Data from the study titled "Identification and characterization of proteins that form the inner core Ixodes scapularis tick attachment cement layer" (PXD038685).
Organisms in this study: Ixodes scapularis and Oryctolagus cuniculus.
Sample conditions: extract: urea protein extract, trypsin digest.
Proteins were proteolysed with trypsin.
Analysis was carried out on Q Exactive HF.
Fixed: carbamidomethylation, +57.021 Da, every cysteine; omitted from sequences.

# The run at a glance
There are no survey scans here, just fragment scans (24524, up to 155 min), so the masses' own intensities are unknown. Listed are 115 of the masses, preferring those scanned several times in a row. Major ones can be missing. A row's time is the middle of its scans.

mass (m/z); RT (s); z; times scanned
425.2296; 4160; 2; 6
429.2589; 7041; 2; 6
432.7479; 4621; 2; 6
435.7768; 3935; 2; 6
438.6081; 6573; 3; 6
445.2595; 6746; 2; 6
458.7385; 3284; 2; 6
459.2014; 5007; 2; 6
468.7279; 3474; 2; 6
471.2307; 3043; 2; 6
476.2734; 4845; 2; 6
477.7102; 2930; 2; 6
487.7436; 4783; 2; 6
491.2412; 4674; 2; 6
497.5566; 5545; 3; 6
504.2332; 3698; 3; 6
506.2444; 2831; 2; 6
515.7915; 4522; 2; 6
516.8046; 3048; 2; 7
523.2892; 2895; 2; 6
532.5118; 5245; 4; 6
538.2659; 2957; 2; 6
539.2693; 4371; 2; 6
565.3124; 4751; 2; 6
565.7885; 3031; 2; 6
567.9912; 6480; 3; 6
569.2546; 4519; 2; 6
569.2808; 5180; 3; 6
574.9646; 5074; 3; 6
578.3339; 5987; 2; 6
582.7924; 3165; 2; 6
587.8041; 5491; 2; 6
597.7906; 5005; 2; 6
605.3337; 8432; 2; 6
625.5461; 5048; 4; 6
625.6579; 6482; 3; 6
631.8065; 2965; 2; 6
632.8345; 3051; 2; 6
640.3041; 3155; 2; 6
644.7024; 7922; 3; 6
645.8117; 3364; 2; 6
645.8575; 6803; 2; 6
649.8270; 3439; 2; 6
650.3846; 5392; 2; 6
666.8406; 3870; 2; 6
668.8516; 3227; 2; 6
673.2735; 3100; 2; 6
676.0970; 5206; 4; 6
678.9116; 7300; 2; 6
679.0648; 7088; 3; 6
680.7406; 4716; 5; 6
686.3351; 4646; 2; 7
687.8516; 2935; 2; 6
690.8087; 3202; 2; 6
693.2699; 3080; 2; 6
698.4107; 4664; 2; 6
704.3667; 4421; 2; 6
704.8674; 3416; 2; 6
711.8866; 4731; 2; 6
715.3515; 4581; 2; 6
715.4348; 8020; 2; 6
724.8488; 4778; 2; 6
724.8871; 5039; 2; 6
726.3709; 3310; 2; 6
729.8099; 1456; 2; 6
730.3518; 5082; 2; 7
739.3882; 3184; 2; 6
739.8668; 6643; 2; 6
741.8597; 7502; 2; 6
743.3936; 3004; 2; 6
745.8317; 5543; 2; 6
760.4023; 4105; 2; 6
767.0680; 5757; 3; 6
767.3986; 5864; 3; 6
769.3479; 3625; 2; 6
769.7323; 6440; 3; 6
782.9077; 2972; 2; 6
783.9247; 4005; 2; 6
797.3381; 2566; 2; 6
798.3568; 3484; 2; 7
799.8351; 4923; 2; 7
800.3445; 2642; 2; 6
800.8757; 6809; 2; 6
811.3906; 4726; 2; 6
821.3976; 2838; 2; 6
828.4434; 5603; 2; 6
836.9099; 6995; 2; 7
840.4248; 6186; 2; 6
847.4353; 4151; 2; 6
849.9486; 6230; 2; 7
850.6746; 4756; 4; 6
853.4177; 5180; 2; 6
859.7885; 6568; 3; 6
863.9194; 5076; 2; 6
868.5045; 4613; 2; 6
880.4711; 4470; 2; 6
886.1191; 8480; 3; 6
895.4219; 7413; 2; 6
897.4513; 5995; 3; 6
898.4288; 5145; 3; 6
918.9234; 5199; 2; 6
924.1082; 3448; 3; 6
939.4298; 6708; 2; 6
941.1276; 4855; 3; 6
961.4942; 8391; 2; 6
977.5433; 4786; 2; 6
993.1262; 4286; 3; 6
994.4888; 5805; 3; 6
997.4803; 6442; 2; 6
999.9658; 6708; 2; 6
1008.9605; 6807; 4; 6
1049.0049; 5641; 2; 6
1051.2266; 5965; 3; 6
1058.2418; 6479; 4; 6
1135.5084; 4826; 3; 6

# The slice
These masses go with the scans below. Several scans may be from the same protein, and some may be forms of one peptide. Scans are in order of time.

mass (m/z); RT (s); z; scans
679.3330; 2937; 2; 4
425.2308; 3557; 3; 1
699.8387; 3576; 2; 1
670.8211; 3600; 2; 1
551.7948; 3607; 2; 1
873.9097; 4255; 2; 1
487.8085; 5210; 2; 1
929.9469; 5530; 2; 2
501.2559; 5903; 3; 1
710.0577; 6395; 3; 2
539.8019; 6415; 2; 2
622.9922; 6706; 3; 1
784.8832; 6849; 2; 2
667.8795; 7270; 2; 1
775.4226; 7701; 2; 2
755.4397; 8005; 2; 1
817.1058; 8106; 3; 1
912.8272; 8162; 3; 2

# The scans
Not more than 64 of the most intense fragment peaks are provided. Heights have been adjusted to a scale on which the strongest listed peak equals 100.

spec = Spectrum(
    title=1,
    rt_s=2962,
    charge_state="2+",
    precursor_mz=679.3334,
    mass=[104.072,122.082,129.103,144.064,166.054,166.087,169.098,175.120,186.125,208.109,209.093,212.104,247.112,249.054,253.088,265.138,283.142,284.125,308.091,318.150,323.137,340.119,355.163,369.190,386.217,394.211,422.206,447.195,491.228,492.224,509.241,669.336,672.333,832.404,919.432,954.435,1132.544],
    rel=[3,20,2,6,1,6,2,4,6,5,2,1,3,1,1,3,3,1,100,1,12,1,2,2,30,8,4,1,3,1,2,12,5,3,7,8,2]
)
Matched peaks:
  175.12 y1 +R
  386.22 y3 +PN
  669.34 y6 +PAD
  832.40 y7 +Y
  919.43 y8 +S
  1132.54 y10 +NV
  369.19 y3-NH3
  208.11 b2-H2O
  209.09 b2-NH3
  323.14 b3-NH3
  422.21 b4-NH3
  509.24 b5-NH3
  954.44 b9-H2O
  284.13 internal PAD
Candidates, best first:
1. QPNVSYPADPNR (confidence 99%)
Source protein: Putative phosphatidylethanolamine-binding protein 1 (A0A4D5S1P6)

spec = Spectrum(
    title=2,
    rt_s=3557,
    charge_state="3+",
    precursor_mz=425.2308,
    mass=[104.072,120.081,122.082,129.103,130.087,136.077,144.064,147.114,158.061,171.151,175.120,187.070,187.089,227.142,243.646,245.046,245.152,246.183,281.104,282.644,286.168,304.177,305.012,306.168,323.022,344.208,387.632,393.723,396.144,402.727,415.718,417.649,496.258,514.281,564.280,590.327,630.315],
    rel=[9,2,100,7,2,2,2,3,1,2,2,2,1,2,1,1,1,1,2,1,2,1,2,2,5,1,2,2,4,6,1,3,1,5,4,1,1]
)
Matched peaks:
  175.12 y1 +R
  564.28 y4 +PYE
  282.64 y4++
  514.28 b4
  306.17 b5++ +P
  136.08 Imm-Y
Candidates, best first:
1. PRPYPVPYER (confidence 65%)
Source protein: Putative rna-binding protein lark (A0A4D5RH88), if the peptide is right

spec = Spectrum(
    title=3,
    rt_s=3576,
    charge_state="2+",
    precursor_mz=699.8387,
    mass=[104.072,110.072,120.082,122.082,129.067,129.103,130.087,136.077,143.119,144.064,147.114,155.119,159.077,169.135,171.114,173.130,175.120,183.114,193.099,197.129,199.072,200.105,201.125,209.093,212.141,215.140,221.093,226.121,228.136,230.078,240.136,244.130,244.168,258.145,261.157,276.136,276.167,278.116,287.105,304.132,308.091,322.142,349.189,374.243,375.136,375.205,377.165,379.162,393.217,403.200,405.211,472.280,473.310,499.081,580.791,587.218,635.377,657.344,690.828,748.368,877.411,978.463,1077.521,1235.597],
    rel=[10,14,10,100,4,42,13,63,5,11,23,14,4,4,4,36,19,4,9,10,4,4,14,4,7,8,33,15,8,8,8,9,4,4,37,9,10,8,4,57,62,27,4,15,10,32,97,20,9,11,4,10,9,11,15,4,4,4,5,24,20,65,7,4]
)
Matched peaks:
  147.11 y1 +K
  261.16 y2 +N
  374.24 y3 +I
  473.31 y4 +V
  748.37 y6 +CD
  877.41 y7 +E
  978.46 y8 +T
  1077.52 y9 +V
  1235.60 y11 +GT
  221.09 b2 +YG
  322.14 b3 +T
  129.10 y1-H2O
  130.09 y1-NH3
  244.13 y2-NH3
  580.79 y10-H2O++
  304.13 b3-H2O
  403.20 b4-H2O
  193.10 a2
  690.83 precursor-H2O++
  240.14 internal GTV-H2O
  258.15 internal GTV
  375.14 internal CDV
  136.08 Imm-Y
Candidates, best first:
1. YGTVTECDVINK (confidence 99%)
Source protein: Putative rna-binding protein lark (A0A4D5RH88)

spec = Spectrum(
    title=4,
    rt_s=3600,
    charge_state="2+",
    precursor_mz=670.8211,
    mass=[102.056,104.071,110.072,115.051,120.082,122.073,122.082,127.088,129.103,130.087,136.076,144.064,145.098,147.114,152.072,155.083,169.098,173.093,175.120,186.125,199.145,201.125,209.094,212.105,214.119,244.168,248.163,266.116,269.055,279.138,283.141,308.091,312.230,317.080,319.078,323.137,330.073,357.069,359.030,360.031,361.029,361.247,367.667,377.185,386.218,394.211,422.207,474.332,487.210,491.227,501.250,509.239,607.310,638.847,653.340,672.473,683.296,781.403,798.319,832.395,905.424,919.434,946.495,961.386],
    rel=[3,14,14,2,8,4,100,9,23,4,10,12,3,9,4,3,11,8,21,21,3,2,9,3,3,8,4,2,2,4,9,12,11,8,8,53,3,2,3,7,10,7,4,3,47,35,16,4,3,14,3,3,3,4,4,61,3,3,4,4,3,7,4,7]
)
Compared with scan 1, the neutral mass is about 17.02 Da lighter. Shared peaks include scan 1's y1, y3, y7 and y8.
Matched peaks:
  175.12 y1 +R
  386.22 y3 +PN
  501.25 y4 +D
  832.40 y7 +YPA
  919.43 y8 +S
  209.09 b2 +(pyro)-QP
  323.14 b3 +N
  422.21 b4 +V
  509.24 b5 +S
  491.23 b5-H2O
  394.21 a4
  136.08 Imm-Y
Candidates, best first:
1. (pyro)-QPNVSYPADPNR (confidence 99%)
Source protein: Putative phosphatidylethanolamine-binding protein 1 (A0A4D5S1P6)

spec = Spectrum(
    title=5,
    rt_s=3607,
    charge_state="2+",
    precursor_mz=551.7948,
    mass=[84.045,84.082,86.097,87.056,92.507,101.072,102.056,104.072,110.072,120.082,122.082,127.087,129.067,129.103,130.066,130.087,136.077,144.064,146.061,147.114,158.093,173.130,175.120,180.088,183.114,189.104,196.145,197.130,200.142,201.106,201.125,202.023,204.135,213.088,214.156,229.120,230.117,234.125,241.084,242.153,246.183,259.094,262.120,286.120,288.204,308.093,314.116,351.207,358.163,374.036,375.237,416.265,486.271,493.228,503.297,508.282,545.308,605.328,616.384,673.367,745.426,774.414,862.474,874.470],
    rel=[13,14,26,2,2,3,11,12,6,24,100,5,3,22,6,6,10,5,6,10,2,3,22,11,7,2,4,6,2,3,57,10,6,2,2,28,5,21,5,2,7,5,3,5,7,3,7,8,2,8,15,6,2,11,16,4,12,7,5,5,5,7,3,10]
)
Matched peaks:
  175.12 y1 +R
  288.20 y2 +L
  375.24 y3 +S
  503.30 y4 +Q
  616.38 y5 +I
  745.43 y6 +E
  874.47 y7 +E
  229.12 b2 +VE
  358.16 b3 +E
  158.09 y1-NH3
  486.27 y4-NH3
  201.13 a2
  84.05 Imm-E-H2O
  86.10 Imm-L/I
  101.07 Imm-Q
  102.06 Imm-E
Candidates, best first:
1. VEEEIQSLR (confidence 99%)
Source protein: Putative tumor protein d52 family (A0A4D5RLR0)

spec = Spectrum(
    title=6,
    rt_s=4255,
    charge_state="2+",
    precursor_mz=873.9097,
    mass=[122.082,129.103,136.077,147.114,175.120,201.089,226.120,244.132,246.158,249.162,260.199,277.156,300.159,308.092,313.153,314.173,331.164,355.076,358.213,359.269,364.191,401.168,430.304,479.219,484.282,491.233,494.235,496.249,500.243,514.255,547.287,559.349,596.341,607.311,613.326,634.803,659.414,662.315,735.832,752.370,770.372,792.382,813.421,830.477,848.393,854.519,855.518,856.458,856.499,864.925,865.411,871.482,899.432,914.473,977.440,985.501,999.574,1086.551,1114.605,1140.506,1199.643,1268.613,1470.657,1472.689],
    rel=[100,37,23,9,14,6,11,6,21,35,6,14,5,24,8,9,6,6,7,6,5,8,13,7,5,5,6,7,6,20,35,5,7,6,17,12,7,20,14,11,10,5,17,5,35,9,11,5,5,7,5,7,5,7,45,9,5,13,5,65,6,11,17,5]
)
Matched peaks:
  175.12 y1 +R
  246.16 y2 +A
  547.29 y5 +ATE
  662.32 y6 +D
  848.39 y7 +W
  977.44 y8 +E
  1140.51 y9 +Y
  1268.61 y10 +K
  634.80 y10++
  1470.66 y12 +SD
  735.83 y12++
  792.38 y13++ +L
  277.16 b2 +YL
  364.19 b3 +S
  479.22 b4 +D
  607.31 b5 +K
  770.37 b6 +Y
  899.43 b7 +E
  752.37 b6-H2O
  249.16 a2
  201.09 internal EA
  244.13 internal DK
  313.15 internal SDK-H2O
  331.16 internal SDK
  136.08 Imm-Y
Candidates, best first:
1. YLSDKYEWDATEAR (confidence 99%)
Source protein: Elongation factor, putative (IscW_ISCW015380, B7QMV1)

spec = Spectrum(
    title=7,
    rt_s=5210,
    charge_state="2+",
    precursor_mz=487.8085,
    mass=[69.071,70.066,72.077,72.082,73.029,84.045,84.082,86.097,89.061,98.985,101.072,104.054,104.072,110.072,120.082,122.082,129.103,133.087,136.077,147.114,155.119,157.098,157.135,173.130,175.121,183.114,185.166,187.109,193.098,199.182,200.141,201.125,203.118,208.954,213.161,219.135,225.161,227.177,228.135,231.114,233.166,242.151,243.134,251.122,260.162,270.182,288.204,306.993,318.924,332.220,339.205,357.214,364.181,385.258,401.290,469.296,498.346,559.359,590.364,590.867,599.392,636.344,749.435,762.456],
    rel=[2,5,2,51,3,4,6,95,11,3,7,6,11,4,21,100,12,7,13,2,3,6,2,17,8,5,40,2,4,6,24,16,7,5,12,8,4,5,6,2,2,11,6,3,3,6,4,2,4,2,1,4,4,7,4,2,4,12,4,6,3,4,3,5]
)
Matched peaks:
  175.12 y1 +R
  288.20 y2 +L
  385.26 y3 +P
  498.35 y4 +L
  599.39 y5 +T
  762.46 y6 +Y
  213.16 b2 +IV
  590.36 b5 +YTL
  185.17 a2
  70.07 Imm-P
  72.08 Imm-V
  86.10 Imm-L/I
  136.08 Imm-Y
Candidates, best first:
1. IVYTLPLR (confidence 99%)
Source protein: Cuticlin, putative (IscW_ISCW005147, B7PI09)

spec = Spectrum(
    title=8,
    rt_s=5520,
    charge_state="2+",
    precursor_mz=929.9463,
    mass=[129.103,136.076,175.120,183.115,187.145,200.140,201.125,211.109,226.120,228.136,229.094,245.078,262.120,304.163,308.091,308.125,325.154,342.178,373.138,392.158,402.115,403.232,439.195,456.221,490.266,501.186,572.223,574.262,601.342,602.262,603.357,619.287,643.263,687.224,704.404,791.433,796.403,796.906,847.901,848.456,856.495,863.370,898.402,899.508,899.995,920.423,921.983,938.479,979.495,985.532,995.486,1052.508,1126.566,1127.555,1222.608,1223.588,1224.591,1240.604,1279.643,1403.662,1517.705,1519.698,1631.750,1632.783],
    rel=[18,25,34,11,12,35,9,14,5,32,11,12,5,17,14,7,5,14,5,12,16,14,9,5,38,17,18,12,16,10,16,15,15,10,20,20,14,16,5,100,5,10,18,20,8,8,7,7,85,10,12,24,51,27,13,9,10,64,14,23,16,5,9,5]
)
Matched peaks:
  175.12 y1 +R
  304.16 y2 +E
  403.23 y3 +V
  490.27 y4 +S
  603.36 y5 +L
  704.40 y6 +T
  791.43 y7 +S
  848.46 y8 +G
  979.50 y9 +M
  1126.57 y10 +F
  1240.60 y11 +N
  1403.66 y12 +Y
  1517.71 y13 +N
  1631.75 y14 +N
  228.14 b2 +NL
  342.18 b3 +N
  456.22 b4 +N
  619.29 b5 +Y
  1222.61 y11-H2O
  1223.59 y11-NH3
  211.11 b2-NH3
  325.15 b3-NH3
  439.20 b4-NH3
  602.26 b5-NH3
  863.37 b7-NH3
  200.14 a2
  183.12 internal LS-H2O
  201.13 internal LS
  229.09 internal NN
  262.12 internal NF
  392.16 internal NNY
  136.08 Imm-Y
  1224.59 y11-NH3 iso1
Candidates, best first:
1. NLNNYNFMGSTLSVER (confidence 99%)
Source protein: Putative rna-binding protein lark (A0A4D5RH88)

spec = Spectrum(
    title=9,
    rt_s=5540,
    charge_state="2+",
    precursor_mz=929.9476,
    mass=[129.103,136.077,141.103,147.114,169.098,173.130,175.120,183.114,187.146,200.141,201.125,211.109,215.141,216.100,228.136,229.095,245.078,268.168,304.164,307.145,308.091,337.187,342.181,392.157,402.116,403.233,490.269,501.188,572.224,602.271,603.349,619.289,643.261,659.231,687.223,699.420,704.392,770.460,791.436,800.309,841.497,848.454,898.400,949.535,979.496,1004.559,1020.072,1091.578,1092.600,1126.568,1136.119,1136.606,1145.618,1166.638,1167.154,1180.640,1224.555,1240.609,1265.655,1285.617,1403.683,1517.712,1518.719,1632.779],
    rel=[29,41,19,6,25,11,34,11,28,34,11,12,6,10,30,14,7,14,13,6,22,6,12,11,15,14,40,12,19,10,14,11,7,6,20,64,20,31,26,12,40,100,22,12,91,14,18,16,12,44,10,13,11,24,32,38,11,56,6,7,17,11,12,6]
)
Same precursor as scan 8 and at about the same time. Shared peaks include that scan's y5, y7, y8, y9, y10, y11, y12 and y13.
Matched peaks:
  175.12 y1 +R
  304.16 y2 +E
  403.23 y3 +V
  490.27 y4 +S
  603.35 y5 +L
  791.44 y7 +ST
  848.45 y8 +G
  979.50 y9 +M
  1126.57 y10 +F
  1240.61 y11 +N
  1403.68 y12 +Y
  1517.71 y13 +N
  228.14 b2 +NL
  342.18 b3 +N
  619.29 b5 +NY
  211.11 b2-NH3
  200.14 a2
  173.13 internal LS-CO
  183.11 internal LS-H2O
  187.15 internal TL-CO
  201.13 internal LS
  215.14 internal TL
  229.10 internal NN
  392.16 internal NNY
  136.08 Imm-Y
  1518.72 y13 iso1
Candidates, best first:
1. NLNNYNFMGSTLSVER (confidence 99%)
Source protein: Putative rna-binding protein lark (A0A4D5RH88)

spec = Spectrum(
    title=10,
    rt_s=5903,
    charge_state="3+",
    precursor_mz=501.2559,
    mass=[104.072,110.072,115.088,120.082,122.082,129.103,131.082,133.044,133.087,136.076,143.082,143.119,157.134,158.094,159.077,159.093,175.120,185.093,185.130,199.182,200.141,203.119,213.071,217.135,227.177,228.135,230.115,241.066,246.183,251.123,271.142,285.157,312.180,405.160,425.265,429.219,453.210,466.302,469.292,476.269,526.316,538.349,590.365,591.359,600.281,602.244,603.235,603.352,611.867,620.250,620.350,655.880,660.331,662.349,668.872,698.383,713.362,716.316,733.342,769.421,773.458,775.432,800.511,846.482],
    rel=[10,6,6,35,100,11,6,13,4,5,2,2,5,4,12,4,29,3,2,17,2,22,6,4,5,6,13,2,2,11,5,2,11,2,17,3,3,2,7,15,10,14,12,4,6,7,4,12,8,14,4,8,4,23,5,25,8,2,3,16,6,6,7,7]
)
Matched peaks:
  175.12 y1 +R
  312.18 y2 +H
  425.27 y3 +L
  538.35 y4 +L
  698.38 y5 +C
  769.42 y6 +A
  405.16 b3 +CPF
  620.25 b5 +TN
  733.34 b6 +I
  158.09 y1-NH3
  662.35 y11-H2O++
  602.24 b5-H2O
  603.24 b5-NH3
  716.32 b6-NH3
  133.04 a1
  110.07 Imm-H
  120.08 Imm-F
Candidates, best first:
1. CPFTNIACLLHR (confidence 99%)
Source protein: Putative cathepsin d2 (A0A4D5RFZ5)

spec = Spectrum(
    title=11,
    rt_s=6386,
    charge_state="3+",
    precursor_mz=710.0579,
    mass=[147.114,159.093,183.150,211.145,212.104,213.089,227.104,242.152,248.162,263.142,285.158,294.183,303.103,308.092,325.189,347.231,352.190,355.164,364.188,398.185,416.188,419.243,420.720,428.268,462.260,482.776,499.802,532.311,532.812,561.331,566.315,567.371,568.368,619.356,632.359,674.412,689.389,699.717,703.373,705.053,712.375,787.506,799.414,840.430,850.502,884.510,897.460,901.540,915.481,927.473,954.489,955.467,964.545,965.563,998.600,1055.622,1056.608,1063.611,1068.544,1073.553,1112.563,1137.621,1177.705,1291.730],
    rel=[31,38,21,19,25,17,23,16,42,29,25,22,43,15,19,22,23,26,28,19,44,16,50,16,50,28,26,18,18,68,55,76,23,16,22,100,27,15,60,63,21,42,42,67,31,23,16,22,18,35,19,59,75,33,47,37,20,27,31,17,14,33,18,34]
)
Matched peaks:
  147.11 y1 +K
  248.16 y2 +T
  347.23 y3 +V
  462.26 y4 +D
  561.33 y5 +V
  674.41 y6 +L
  787.51 y7 +L
  901.54 y8 +N
  998.60 y9 +P
  499.80 y9++
  1055.62 y10 +G
  428.27 b3 +KIW
  632.36 b5 +GF
  689.39 b6 +G
  915.48 b8 +PE
  1073.55 b10 +GT
  884.51 y8-NH3
  897.46 b8-H2O
  954.49 b9-H2O
  955.47 b9-NH3
  1112.56 b11-H2O
  325.19 internal PNL
  159.09 Imm-W
Candidates, best first:
1. KIWGFGPEGTGPNLLVDVTK (confidence 99%)
Source protein: Elongation factor, putative (IscW_ISCW015380, B7QMV1)

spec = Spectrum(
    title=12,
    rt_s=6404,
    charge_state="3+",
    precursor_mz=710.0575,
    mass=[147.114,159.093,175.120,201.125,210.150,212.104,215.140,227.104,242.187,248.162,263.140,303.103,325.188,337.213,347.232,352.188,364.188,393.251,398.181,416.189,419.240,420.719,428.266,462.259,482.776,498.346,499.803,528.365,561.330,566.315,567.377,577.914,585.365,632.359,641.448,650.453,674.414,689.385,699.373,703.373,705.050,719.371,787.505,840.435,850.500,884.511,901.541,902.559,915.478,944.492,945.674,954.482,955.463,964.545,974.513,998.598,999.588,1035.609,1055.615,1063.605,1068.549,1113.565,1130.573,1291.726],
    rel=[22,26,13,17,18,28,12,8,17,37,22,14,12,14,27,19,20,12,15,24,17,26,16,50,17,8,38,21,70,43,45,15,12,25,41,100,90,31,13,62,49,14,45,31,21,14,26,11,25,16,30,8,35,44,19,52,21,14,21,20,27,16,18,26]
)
The same precursor as scan 11 and at about the same time. Recurring here: scan 11's y4, y5, y6, y7, y8, y9, y9++ and y10.
Matched peaks:
  147.11 y1 +K
  248.16 y2 +T
  347.23 y3 +V
  462.26 y4 +D
  561.33 y5 +V
  674.41 y6 +L
  787.51 y7 +L
  901.54 y8 +N
  998.60 y9 +P
  499.80 y9++
  1055.62 y10 +G
  242.19 b2 +KI
  428.27 b3 +W
  632.36 b5 +GF
  689.39 b6 +G
  915.48 b8 +PE
  1130.57 b11 +GTG
  884.51 y8-NH3
  954.48 b9-H2O
  719.37 b14-NH3++
  201.13 internal VT
  212.10 internal PN
  227.10 internal PE
  325.19 internal PNL
  159.09 Imm-W
Candidates, best first:
1. KIWGFGPEGTGPNLLVDVTK (confidence 99%)
Source protein: Elongation factor, putative (IscW_ISCW015380, B7QMV1)

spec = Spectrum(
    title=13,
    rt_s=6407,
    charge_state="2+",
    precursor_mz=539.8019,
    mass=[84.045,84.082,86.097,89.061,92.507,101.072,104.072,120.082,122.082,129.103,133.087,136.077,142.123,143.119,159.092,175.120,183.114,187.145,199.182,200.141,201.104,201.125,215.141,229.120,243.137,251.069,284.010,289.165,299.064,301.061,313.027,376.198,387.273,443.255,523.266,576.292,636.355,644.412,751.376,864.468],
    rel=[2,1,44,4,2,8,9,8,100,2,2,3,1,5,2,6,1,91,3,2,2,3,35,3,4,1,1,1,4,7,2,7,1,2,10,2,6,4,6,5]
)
Matched peaks:
  175.12 y1 +R
  289.17 y2 +N
  376.20 y3 +S
  523.27 y4 +F
  636.36 y5 +L
  751.38 y6 +D
  864.47 y7 +L
  215.14 b2 +TL
  443.26 b4 +LD
  187.15 a2
  201.13 internal LD-CO
  229.12 internal LD
  86.10 Imm-L/I
  120.08 Imm-F
Candidates, best first:
1. TLLDLFSNR (confidence 99%)
Source protein: Secreted protein, putative (8040464, B7QFG5)

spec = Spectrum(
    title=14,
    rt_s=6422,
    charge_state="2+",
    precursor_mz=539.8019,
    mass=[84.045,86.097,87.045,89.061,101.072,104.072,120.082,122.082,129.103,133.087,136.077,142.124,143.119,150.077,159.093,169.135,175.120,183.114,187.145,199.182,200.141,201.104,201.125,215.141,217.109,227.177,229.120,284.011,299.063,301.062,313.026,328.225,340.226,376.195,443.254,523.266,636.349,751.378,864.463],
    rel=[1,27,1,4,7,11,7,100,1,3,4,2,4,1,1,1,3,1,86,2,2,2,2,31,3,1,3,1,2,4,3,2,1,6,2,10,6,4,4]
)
The same precursor as scan 13 and at about the same time. Shared peaks include scan 13's b2, b4, y1, y3, y4, y5, y6 and y7.
Matched peaks:
  175.12 y1 +R
  376.20 y3 +SN
  523.27 y4 +F
  636.35 y5 +L
  751.38 y6 +D
  864.46 y7 +L
  215.14 b2 +TL
  328.23 b3 +L
  443.25 b4 +D
  187.15 a2
  199.18 internal LL-CO
  201.13 internal LD-CO
  227.18 internal LL
  229.12 internal LD
  86.10 Imm-L/I
  120.08 Imm-F
Candidates, best first:
1. TLLDLFSNR (confidence 99%)
Source protein: Secreted protein, putative (8040464, B7QFG5)

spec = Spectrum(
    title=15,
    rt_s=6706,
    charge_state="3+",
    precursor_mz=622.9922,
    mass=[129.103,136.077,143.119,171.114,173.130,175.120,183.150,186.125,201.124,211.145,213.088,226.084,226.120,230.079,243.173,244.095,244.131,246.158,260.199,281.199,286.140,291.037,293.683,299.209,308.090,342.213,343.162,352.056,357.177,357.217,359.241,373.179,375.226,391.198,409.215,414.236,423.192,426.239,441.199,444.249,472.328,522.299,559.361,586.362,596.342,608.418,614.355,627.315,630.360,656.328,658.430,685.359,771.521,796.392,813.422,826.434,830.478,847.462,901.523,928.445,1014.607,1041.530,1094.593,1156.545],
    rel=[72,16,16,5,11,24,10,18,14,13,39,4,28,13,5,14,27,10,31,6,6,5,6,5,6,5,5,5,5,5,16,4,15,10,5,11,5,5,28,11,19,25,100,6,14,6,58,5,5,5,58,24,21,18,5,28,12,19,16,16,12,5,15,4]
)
Matched peaks:
  260.20 y2 +KL
  375.23 y3 +D
  522.30 y4 +F
  685.36 y5 +Y
  813.42 y6 +Q
  928.45 y7 +D
  1041.53 y8 +L
  627.32 y10++ +PD
  171.11 b2 +GL
  299.21 b3 +K
  414.24 b4 +D
  614.36 b6 +SL
  826.43 b8 +PD
  243.17 y2-NH3
  357.22 y3-H2O
  796.39 y6-NH3
  281.20 b3-H2O
  596.34 b6-H2O
  143.12 a2
  586.36 a6
  357.18 internal LDQ
  391.20 internal FDK
  441.20 internal PDLD
  444.25 internal LKDS
  136.08 Imm-Y
Candidates, best first:
1. GLKDSLPDLDQYFDKL (confidence 99%)
Source protein: Elongation factor, putative (IscW_ISCW015380, B7QMV1)

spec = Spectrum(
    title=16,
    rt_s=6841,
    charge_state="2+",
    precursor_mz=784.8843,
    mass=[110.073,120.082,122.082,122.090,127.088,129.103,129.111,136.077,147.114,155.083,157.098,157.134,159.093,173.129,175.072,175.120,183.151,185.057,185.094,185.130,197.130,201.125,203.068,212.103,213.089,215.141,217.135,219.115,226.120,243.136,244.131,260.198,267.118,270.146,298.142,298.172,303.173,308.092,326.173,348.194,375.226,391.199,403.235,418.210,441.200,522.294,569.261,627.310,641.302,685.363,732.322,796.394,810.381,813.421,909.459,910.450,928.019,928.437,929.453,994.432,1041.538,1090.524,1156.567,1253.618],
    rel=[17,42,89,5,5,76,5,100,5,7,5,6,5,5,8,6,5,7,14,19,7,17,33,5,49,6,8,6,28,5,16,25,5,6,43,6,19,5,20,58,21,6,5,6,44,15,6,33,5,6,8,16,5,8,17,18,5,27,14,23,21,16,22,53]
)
Relative to scan 15, the neutral mass is about 298.20 Da lighter. Recurring here: scan 15's y2, y3, y4, y5, y6, y7, y8 and y10++.
Matched peaks:
  260.20 y2 +KL
  375.23 y3 +D
  522.29 y4 +F
  685.36 y5 +Y
  813.42 y6 +Q
  928.44 y7 +D
  1041.54 y8 +L
  1156.57 y9 +D
  1253.62 y10 +P
  627.31 y10++
  203.07 b2 +DS
  796.39 y6-NH3
  910.45 y7-H2O
  185.06 b2-H2O
  298.14 b3-H2O
  175.07 a2
  173.13 internal SL-CO
  185.09 internal PD-CO
  201.13 internal SL
  213.09 internal PD
  244.13 internal DK
  326.17 internal LPD
  391.20 internal FDK
  441.20 internal PDLD
  569.26 internal PDLDQ
  732.32 internal PDLDQY
  120.08 Imm-F
  136.08 Imm-Y
Candidates, best first:
1. DSLPDLDQYFDKL (confidence 99%)
Source protein: Elongation factor, putative (IscW_ISCW015380, B7QMV1)

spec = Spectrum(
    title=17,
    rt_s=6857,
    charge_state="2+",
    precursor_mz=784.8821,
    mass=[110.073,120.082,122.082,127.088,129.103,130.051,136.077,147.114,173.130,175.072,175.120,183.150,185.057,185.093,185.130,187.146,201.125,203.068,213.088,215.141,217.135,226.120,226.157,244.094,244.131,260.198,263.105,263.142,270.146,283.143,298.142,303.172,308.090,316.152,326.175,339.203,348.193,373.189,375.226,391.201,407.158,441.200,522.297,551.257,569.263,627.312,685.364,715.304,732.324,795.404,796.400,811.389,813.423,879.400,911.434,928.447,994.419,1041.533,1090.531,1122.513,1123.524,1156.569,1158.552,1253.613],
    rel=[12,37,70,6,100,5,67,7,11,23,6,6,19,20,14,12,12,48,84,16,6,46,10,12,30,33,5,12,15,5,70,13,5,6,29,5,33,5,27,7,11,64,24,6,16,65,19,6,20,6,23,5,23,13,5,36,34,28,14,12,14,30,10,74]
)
The same precursor as scan 16 and at about the same time. Recurring here: that scan's y4, y5, y6, y7, y8, y9, y10 and y10++.
Matched peaks:
  260.20 y2 +KL
  375.23 y3 +D
  522.30 y4 +F
  685.36 y5 +Y
  813.42 y6 +Q
  928.45 y7 +D
  1041.53 y8 +L
  1156.57 y9 +D
  1253.61 y10 +P
  627.31 y10++
  203.07 b2 +DS
  316.15 b3 +L
  795.40 y6-H2O
  796.40 y6-NH3
  185.06 b2-H2O
  298.14 b3-H2O
  175.07 a2
  173.13 internal SL-CO
  185.09 internal PD-CO
  201.13 internal SL
  213.09 internal PD
  244.09 internal DQ
  244.13 internal DK
  263.11 internal FD
  326.18 internal LPD
  391.20 internal FDK
  407.16 internal DQY
  441.20 internal PDLD
  569.26 internal PDLDQ
  732.32 internal PDLDQY
  120.08 Imm-F
  136.08 Imm-Y
Candidates, best first:
1. DSLPDLDQYFDKL (confidence 99%)
Source protein: Elongation factor, putative (IscW_ISCW015380, B7QMV1)

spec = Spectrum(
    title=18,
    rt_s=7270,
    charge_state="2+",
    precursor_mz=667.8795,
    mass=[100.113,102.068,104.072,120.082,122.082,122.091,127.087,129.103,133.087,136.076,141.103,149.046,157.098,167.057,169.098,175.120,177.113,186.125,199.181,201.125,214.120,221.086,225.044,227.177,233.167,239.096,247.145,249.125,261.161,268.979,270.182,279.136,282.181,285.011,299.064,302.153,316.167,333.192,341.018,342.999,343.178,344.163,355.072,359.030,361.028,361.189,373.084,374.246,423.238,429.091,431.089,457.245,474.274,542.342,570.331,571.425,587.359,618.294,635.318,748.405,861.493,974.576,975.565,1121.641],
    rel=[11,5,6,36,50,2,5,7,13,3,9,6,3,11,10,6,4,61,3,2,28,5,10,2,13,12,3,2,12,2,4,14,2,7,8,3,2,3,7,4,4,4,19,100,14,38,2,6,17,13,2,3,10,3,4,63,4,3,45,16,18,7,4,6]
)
Matched peaks:
  175.12 y1 +R
  423.24 y3 +TF
  635.32 y5 +PD
  748.41 y6 +I
  861.49 y7 +L
  974.58 y8 +L
  1121.64 y9 +F
  214.12 b2 +NV
  361.19 b3 +F
  474.27 b4 +L
  587.36 b5 +L
  618.29 y5-NH3
  343.18 b3-H2O
  344.16 b3-NH3
  457.25 b4-NH3
  570.33 b5-NH3
  186.13 a2
  333.19 a3
  374.25 internal FLL
  120.08 Imm-F
Candidates, best first:
1. NVFLLIPDTFR (confidence 99%)
Source protein: Secreted protein, putative (8040464, B7QFG5)

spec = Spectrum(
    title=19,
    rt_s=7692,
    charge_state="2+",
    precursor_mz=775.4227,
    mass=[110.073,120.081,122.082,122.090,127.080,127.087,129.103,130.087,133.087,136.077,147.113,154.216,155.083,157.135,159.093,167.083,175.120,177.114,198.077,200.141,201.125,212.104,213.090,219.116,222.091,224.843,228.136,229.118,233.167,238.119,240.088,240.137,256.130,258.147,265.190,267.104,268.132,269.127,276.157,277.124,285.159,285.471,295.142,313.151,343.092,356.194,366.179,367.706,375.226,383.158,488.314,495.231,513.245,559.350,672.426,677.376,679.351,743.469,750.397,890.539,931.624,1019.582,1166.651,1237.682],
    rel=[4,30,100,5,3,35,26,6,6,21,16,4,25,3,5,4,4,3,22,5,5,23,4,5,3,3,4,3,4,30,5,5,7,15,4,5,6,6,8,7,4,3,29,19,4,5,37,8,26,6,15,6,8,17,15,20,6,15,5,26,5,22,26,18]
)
Matched peaks:
  147.11 y1 +K
  276.16 y2 +E
  375.23 y3 +V
  488.31 y4 +I
  559.35 y5 +A
  672.43 y6 +L
  743.47 y7 +A
  890.54 y8 +F
  1019.58 y9 +E
  1166.65 y10 +F
  1237.68 y11 +A
  155.08 b2 +GP
  212.10 b3 +G
  313.15 b4 +T
  129.10 y1-H2O
  130.09 y1-NH3
  258.15 y2-H2O
  295.14 b4-H2O
  366.18 b5-H2O
  513.25 b6-H2O
  127.09 a2
  285.16 a4
  201.13 internal VE-CO
  219.12 internal AF
  229.12 internal VE
  238.12 internal PGT-H2O
  256.13 internal PGT
  120.08 Imm-F
Candidates, best first:
1. GPGTAFEFALAIVEK (confidence 99%)
Source protein: Putative transcriptional regulator dj-1 (A0A4D5RTS9)

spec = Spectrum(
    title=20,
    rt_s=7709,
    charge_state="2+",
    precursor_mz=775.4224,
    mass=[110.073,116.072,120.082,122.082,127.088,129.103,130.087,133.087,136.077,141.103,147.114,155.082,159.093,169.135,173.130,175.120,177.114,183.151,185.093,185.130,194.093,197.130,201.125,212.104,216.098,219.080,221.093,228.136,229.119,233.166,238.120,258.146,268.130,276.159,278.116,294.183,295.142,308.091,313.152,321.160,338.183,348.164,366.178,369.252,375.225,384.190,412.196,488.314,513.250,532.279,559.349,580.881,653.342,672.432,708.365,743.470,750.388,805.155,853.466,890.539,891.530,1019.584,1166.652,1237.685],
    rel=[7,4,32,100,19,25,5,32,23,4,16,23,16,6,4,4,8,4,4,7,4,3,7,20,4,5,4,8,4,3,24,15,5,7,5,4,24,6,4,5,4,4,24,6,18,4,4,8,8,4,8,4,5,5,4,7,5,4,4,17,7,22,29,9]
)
Same precursor as scan 19 and at about the same time. Recurring here: scan 19's y4, y5, y6, y7, y8, y9, y10 and y11.
Matched peaks:
  147.11 y1 +K
  276.16 y2 +E
  375.23 y3 +V
  488.31 y4 +I
  559.35 y5 +A
  672.43 y6 +L
  743.47 y7 +A
  890.54 y8 +F
  1019.58 y9 +E
  1166.65 y10 +F
  1237.69 y11 +A
  155.08 b2 +GP
  212.10 b3 +G
  313.15 b4 +T
  384.19 b5 +A
  129.10 y1-H2O
  130.09 y1-NH3
  258.15 y2-H2O
  194.09 b3-H2O
  295.14 b4-H2O
  366.18 b5-H2O
  513.25 b6-H2O
  127.09 a2
  185.13 internal AL
  201.13 internal VE-CO
  229.12 internal VE
  369.25 internal ALAI
  120.08 Imm-F
Candidates, best first:
1. GPGTAFEFALAIVEK (confidence 99%)
Source protein: Putative transcriptional regulator dj-1 (A0A4D5RTS9)

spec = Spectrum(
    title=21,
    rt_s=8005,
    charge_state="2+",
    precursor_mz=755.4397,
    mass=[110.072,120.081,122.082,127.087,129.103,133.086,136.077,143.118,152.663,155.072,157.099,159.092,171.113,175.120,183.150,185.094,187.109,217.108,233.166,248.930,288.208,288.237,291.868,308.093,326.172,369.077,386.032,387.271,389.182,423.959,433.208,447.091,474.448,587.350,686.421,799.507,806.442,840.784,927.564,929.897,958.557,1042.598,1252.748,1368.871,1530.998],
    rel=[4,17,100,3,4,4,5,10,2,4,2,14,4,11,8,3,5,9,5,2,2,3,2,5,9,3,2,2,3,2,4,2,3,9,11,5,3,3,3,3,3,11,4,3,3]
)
Matched peaks:
  175.12 y1 +R
  387.27 y3 +LV
  587.35 y5 +AE
  686.42 y6 +V
  799.51 y7 +L
  927.56 y8 +Q
  1042.60 y9 +D
  171.11 b2 +AV
  806.44 b8-H2O
  143.12 a2
  326.17 internal PLD
Candidates, best first:
1. AVSPLDQLVAELVR (confidence 99%)
Source protein: Putative muscle-specific protein (A0A4D5RAH3)

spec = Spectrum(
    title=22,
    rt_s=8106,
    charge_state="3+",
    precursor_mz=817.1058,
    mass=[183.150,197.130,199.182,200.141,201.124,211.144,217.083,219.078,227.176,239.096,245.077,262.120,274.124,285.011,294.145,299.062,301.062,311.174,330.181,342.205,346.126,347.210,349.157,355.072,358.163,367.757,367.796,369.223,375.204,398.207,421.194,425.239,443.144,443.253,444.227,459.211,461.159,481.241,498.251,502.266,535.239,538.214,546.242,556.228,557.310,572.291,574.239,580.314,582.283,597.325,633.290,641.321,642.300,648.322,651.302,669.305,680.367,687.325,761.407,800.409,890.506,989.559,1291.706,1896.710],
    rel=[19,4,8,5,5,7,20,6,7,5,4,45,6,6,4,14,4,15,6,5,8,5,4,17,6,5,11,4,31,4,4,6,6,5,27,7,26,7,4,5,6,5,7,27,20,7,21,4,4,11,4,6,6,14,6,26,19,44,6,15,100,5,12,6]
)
Matched peaks: no assignments
Candidates, best first: not identified

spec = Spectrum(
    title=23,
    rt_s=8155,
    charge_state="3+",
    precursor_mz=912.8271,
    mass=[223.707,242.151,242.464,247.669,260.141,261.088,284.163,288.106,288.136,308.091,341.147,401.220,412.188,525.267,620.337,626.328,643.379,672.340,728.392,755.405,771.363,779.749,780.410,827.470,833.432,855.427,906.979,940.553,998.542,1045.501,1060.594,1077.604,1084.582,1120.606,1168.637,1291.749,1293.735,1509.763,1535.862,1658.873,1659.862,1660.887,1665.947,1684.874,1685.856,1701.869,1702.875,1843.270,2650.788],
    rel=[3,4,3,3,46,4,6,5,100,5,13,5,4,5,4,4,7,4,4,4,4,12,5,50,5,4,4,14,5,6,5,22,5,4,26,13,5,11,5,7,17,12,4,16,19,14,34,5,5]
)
Matched peaks:
  643.38 y6
  827.47 y8 +PS
  940.55 y9 +L
  1077.60 y10 +H
  1291.75 y12 +TI
  1535.86 y14 +MI
  998.54 y18++
  1084.58 y20++ +GD
  1168.64 y22++ +PA
  288.14 b2 +TW
  401.22 b3 +L
  626.33 b6 +PAG
  1659.86 b15
  1060.59 y10-NH3
  260.14 a2
  284.16 internal SPV
  341.15 internal PAGD
  412.19 internal PAGDA
  525.27 internal PAGDAL
Candidates, best first:
1. TWLPAGDALFEMITIHLPSPVTAQK (confidence 90%)
Source protein: Elongation factor, putative (IscW_ISCW015380, B7QMV1)

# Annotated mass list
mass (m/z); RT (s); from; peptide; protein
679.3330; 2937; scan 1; QPNVSYPADPNR; Putative phosphatidylethanolamine-binding protein 1 (A0A4D5S1P6)
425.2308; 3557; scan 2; PRPYPVPYER (uncertain); Putative rna-binding protein lark (A0A4D5RH88), if the peptide is right
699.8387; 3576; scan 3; YGTVTECDVINK; Putative rna-binding protein lark (A0A4D5RH88)
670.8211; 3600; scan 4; (pyro)-QPNVSYPADPNR; Putative phosphatidylethanolamine-binding protein 1 (A0A4D5S1P6)
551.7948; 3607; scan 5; VEEEIQSLR; Putative tumor protein d52 family (A0A4D5RLR0)
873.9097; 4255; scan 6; YLSDKYEWDATEAR; Elongation factor, putative (B7QMV1)
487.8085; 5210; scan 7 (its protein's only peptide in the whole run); IVYTLPLR; Cuticlin, putative (B7PI09) (rests on one peptide)
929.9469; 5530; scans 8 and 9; NLNNYNFMGSTLSVER; Putative rna-binding protein lark (A0A4D5RH88)
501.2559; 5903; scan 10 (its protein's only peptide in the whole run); CPFTNIACLLHR; Putative cathepsin d2 (A0A4D5RFZ5) (rests on one peptide)
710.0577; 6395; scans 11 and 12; KIWGFGPEGTGPNLLVDVTK; Elongation factor, putative (B7QMV1)
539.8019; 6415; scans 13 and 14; TLLDLFSNR; Secreted protein, putative (B7QFG5)
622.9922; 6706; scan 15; GLKDSLPDLDQYFDKL; Elongation factor, putative (B7QMV1)
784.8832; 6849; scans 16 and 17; DSLPDLDQYFDKL; Elongation factor, putative (B7QMV1)
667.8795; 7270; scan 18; NVFLLIPDTFR; Secreted protein, putative (B7QFG5)
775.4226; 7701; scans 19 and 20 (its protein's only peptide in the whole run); GPGTAFEFALAIVEK; Putative transcriptional regulator dj-1 (A0A4D5RTS9) (rests on one peptide)
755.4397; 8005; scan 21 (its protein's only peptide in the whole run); AVSPLDQLVAELVR; Putative muscle-specific protein (A0A4D5RAH3) (rests on one peptide)
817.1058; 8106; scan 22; unlabelled; -
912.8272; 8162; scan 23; TWLPAGDALFEMITIHLPSPVTAQK; Elongation factor, putative (B7QMV1)

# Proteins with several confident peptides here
- Scans 3, 8 and 9: 2 peptides of Putative rna-binding protein lark (A0A4D5RH88). These scans cover residues 24-35 and 53-68 of its 215 residues. Scan 2 may belong here too.
- Scans 6, 11, 12, 15, 16, 17 and 23: 5 peptides of Elongation factor, putative (IscW_ISCW015380, B7QMV1). These scans cover residues 195-219, 487-520 and 696-711 of its 711 residues.
- Scans 13, 14 and 18: 2 peptides of Secreted protein, putative (8040464, B7QFG5). These scans cover residues 366-376 and 450-458 of its 472 residues.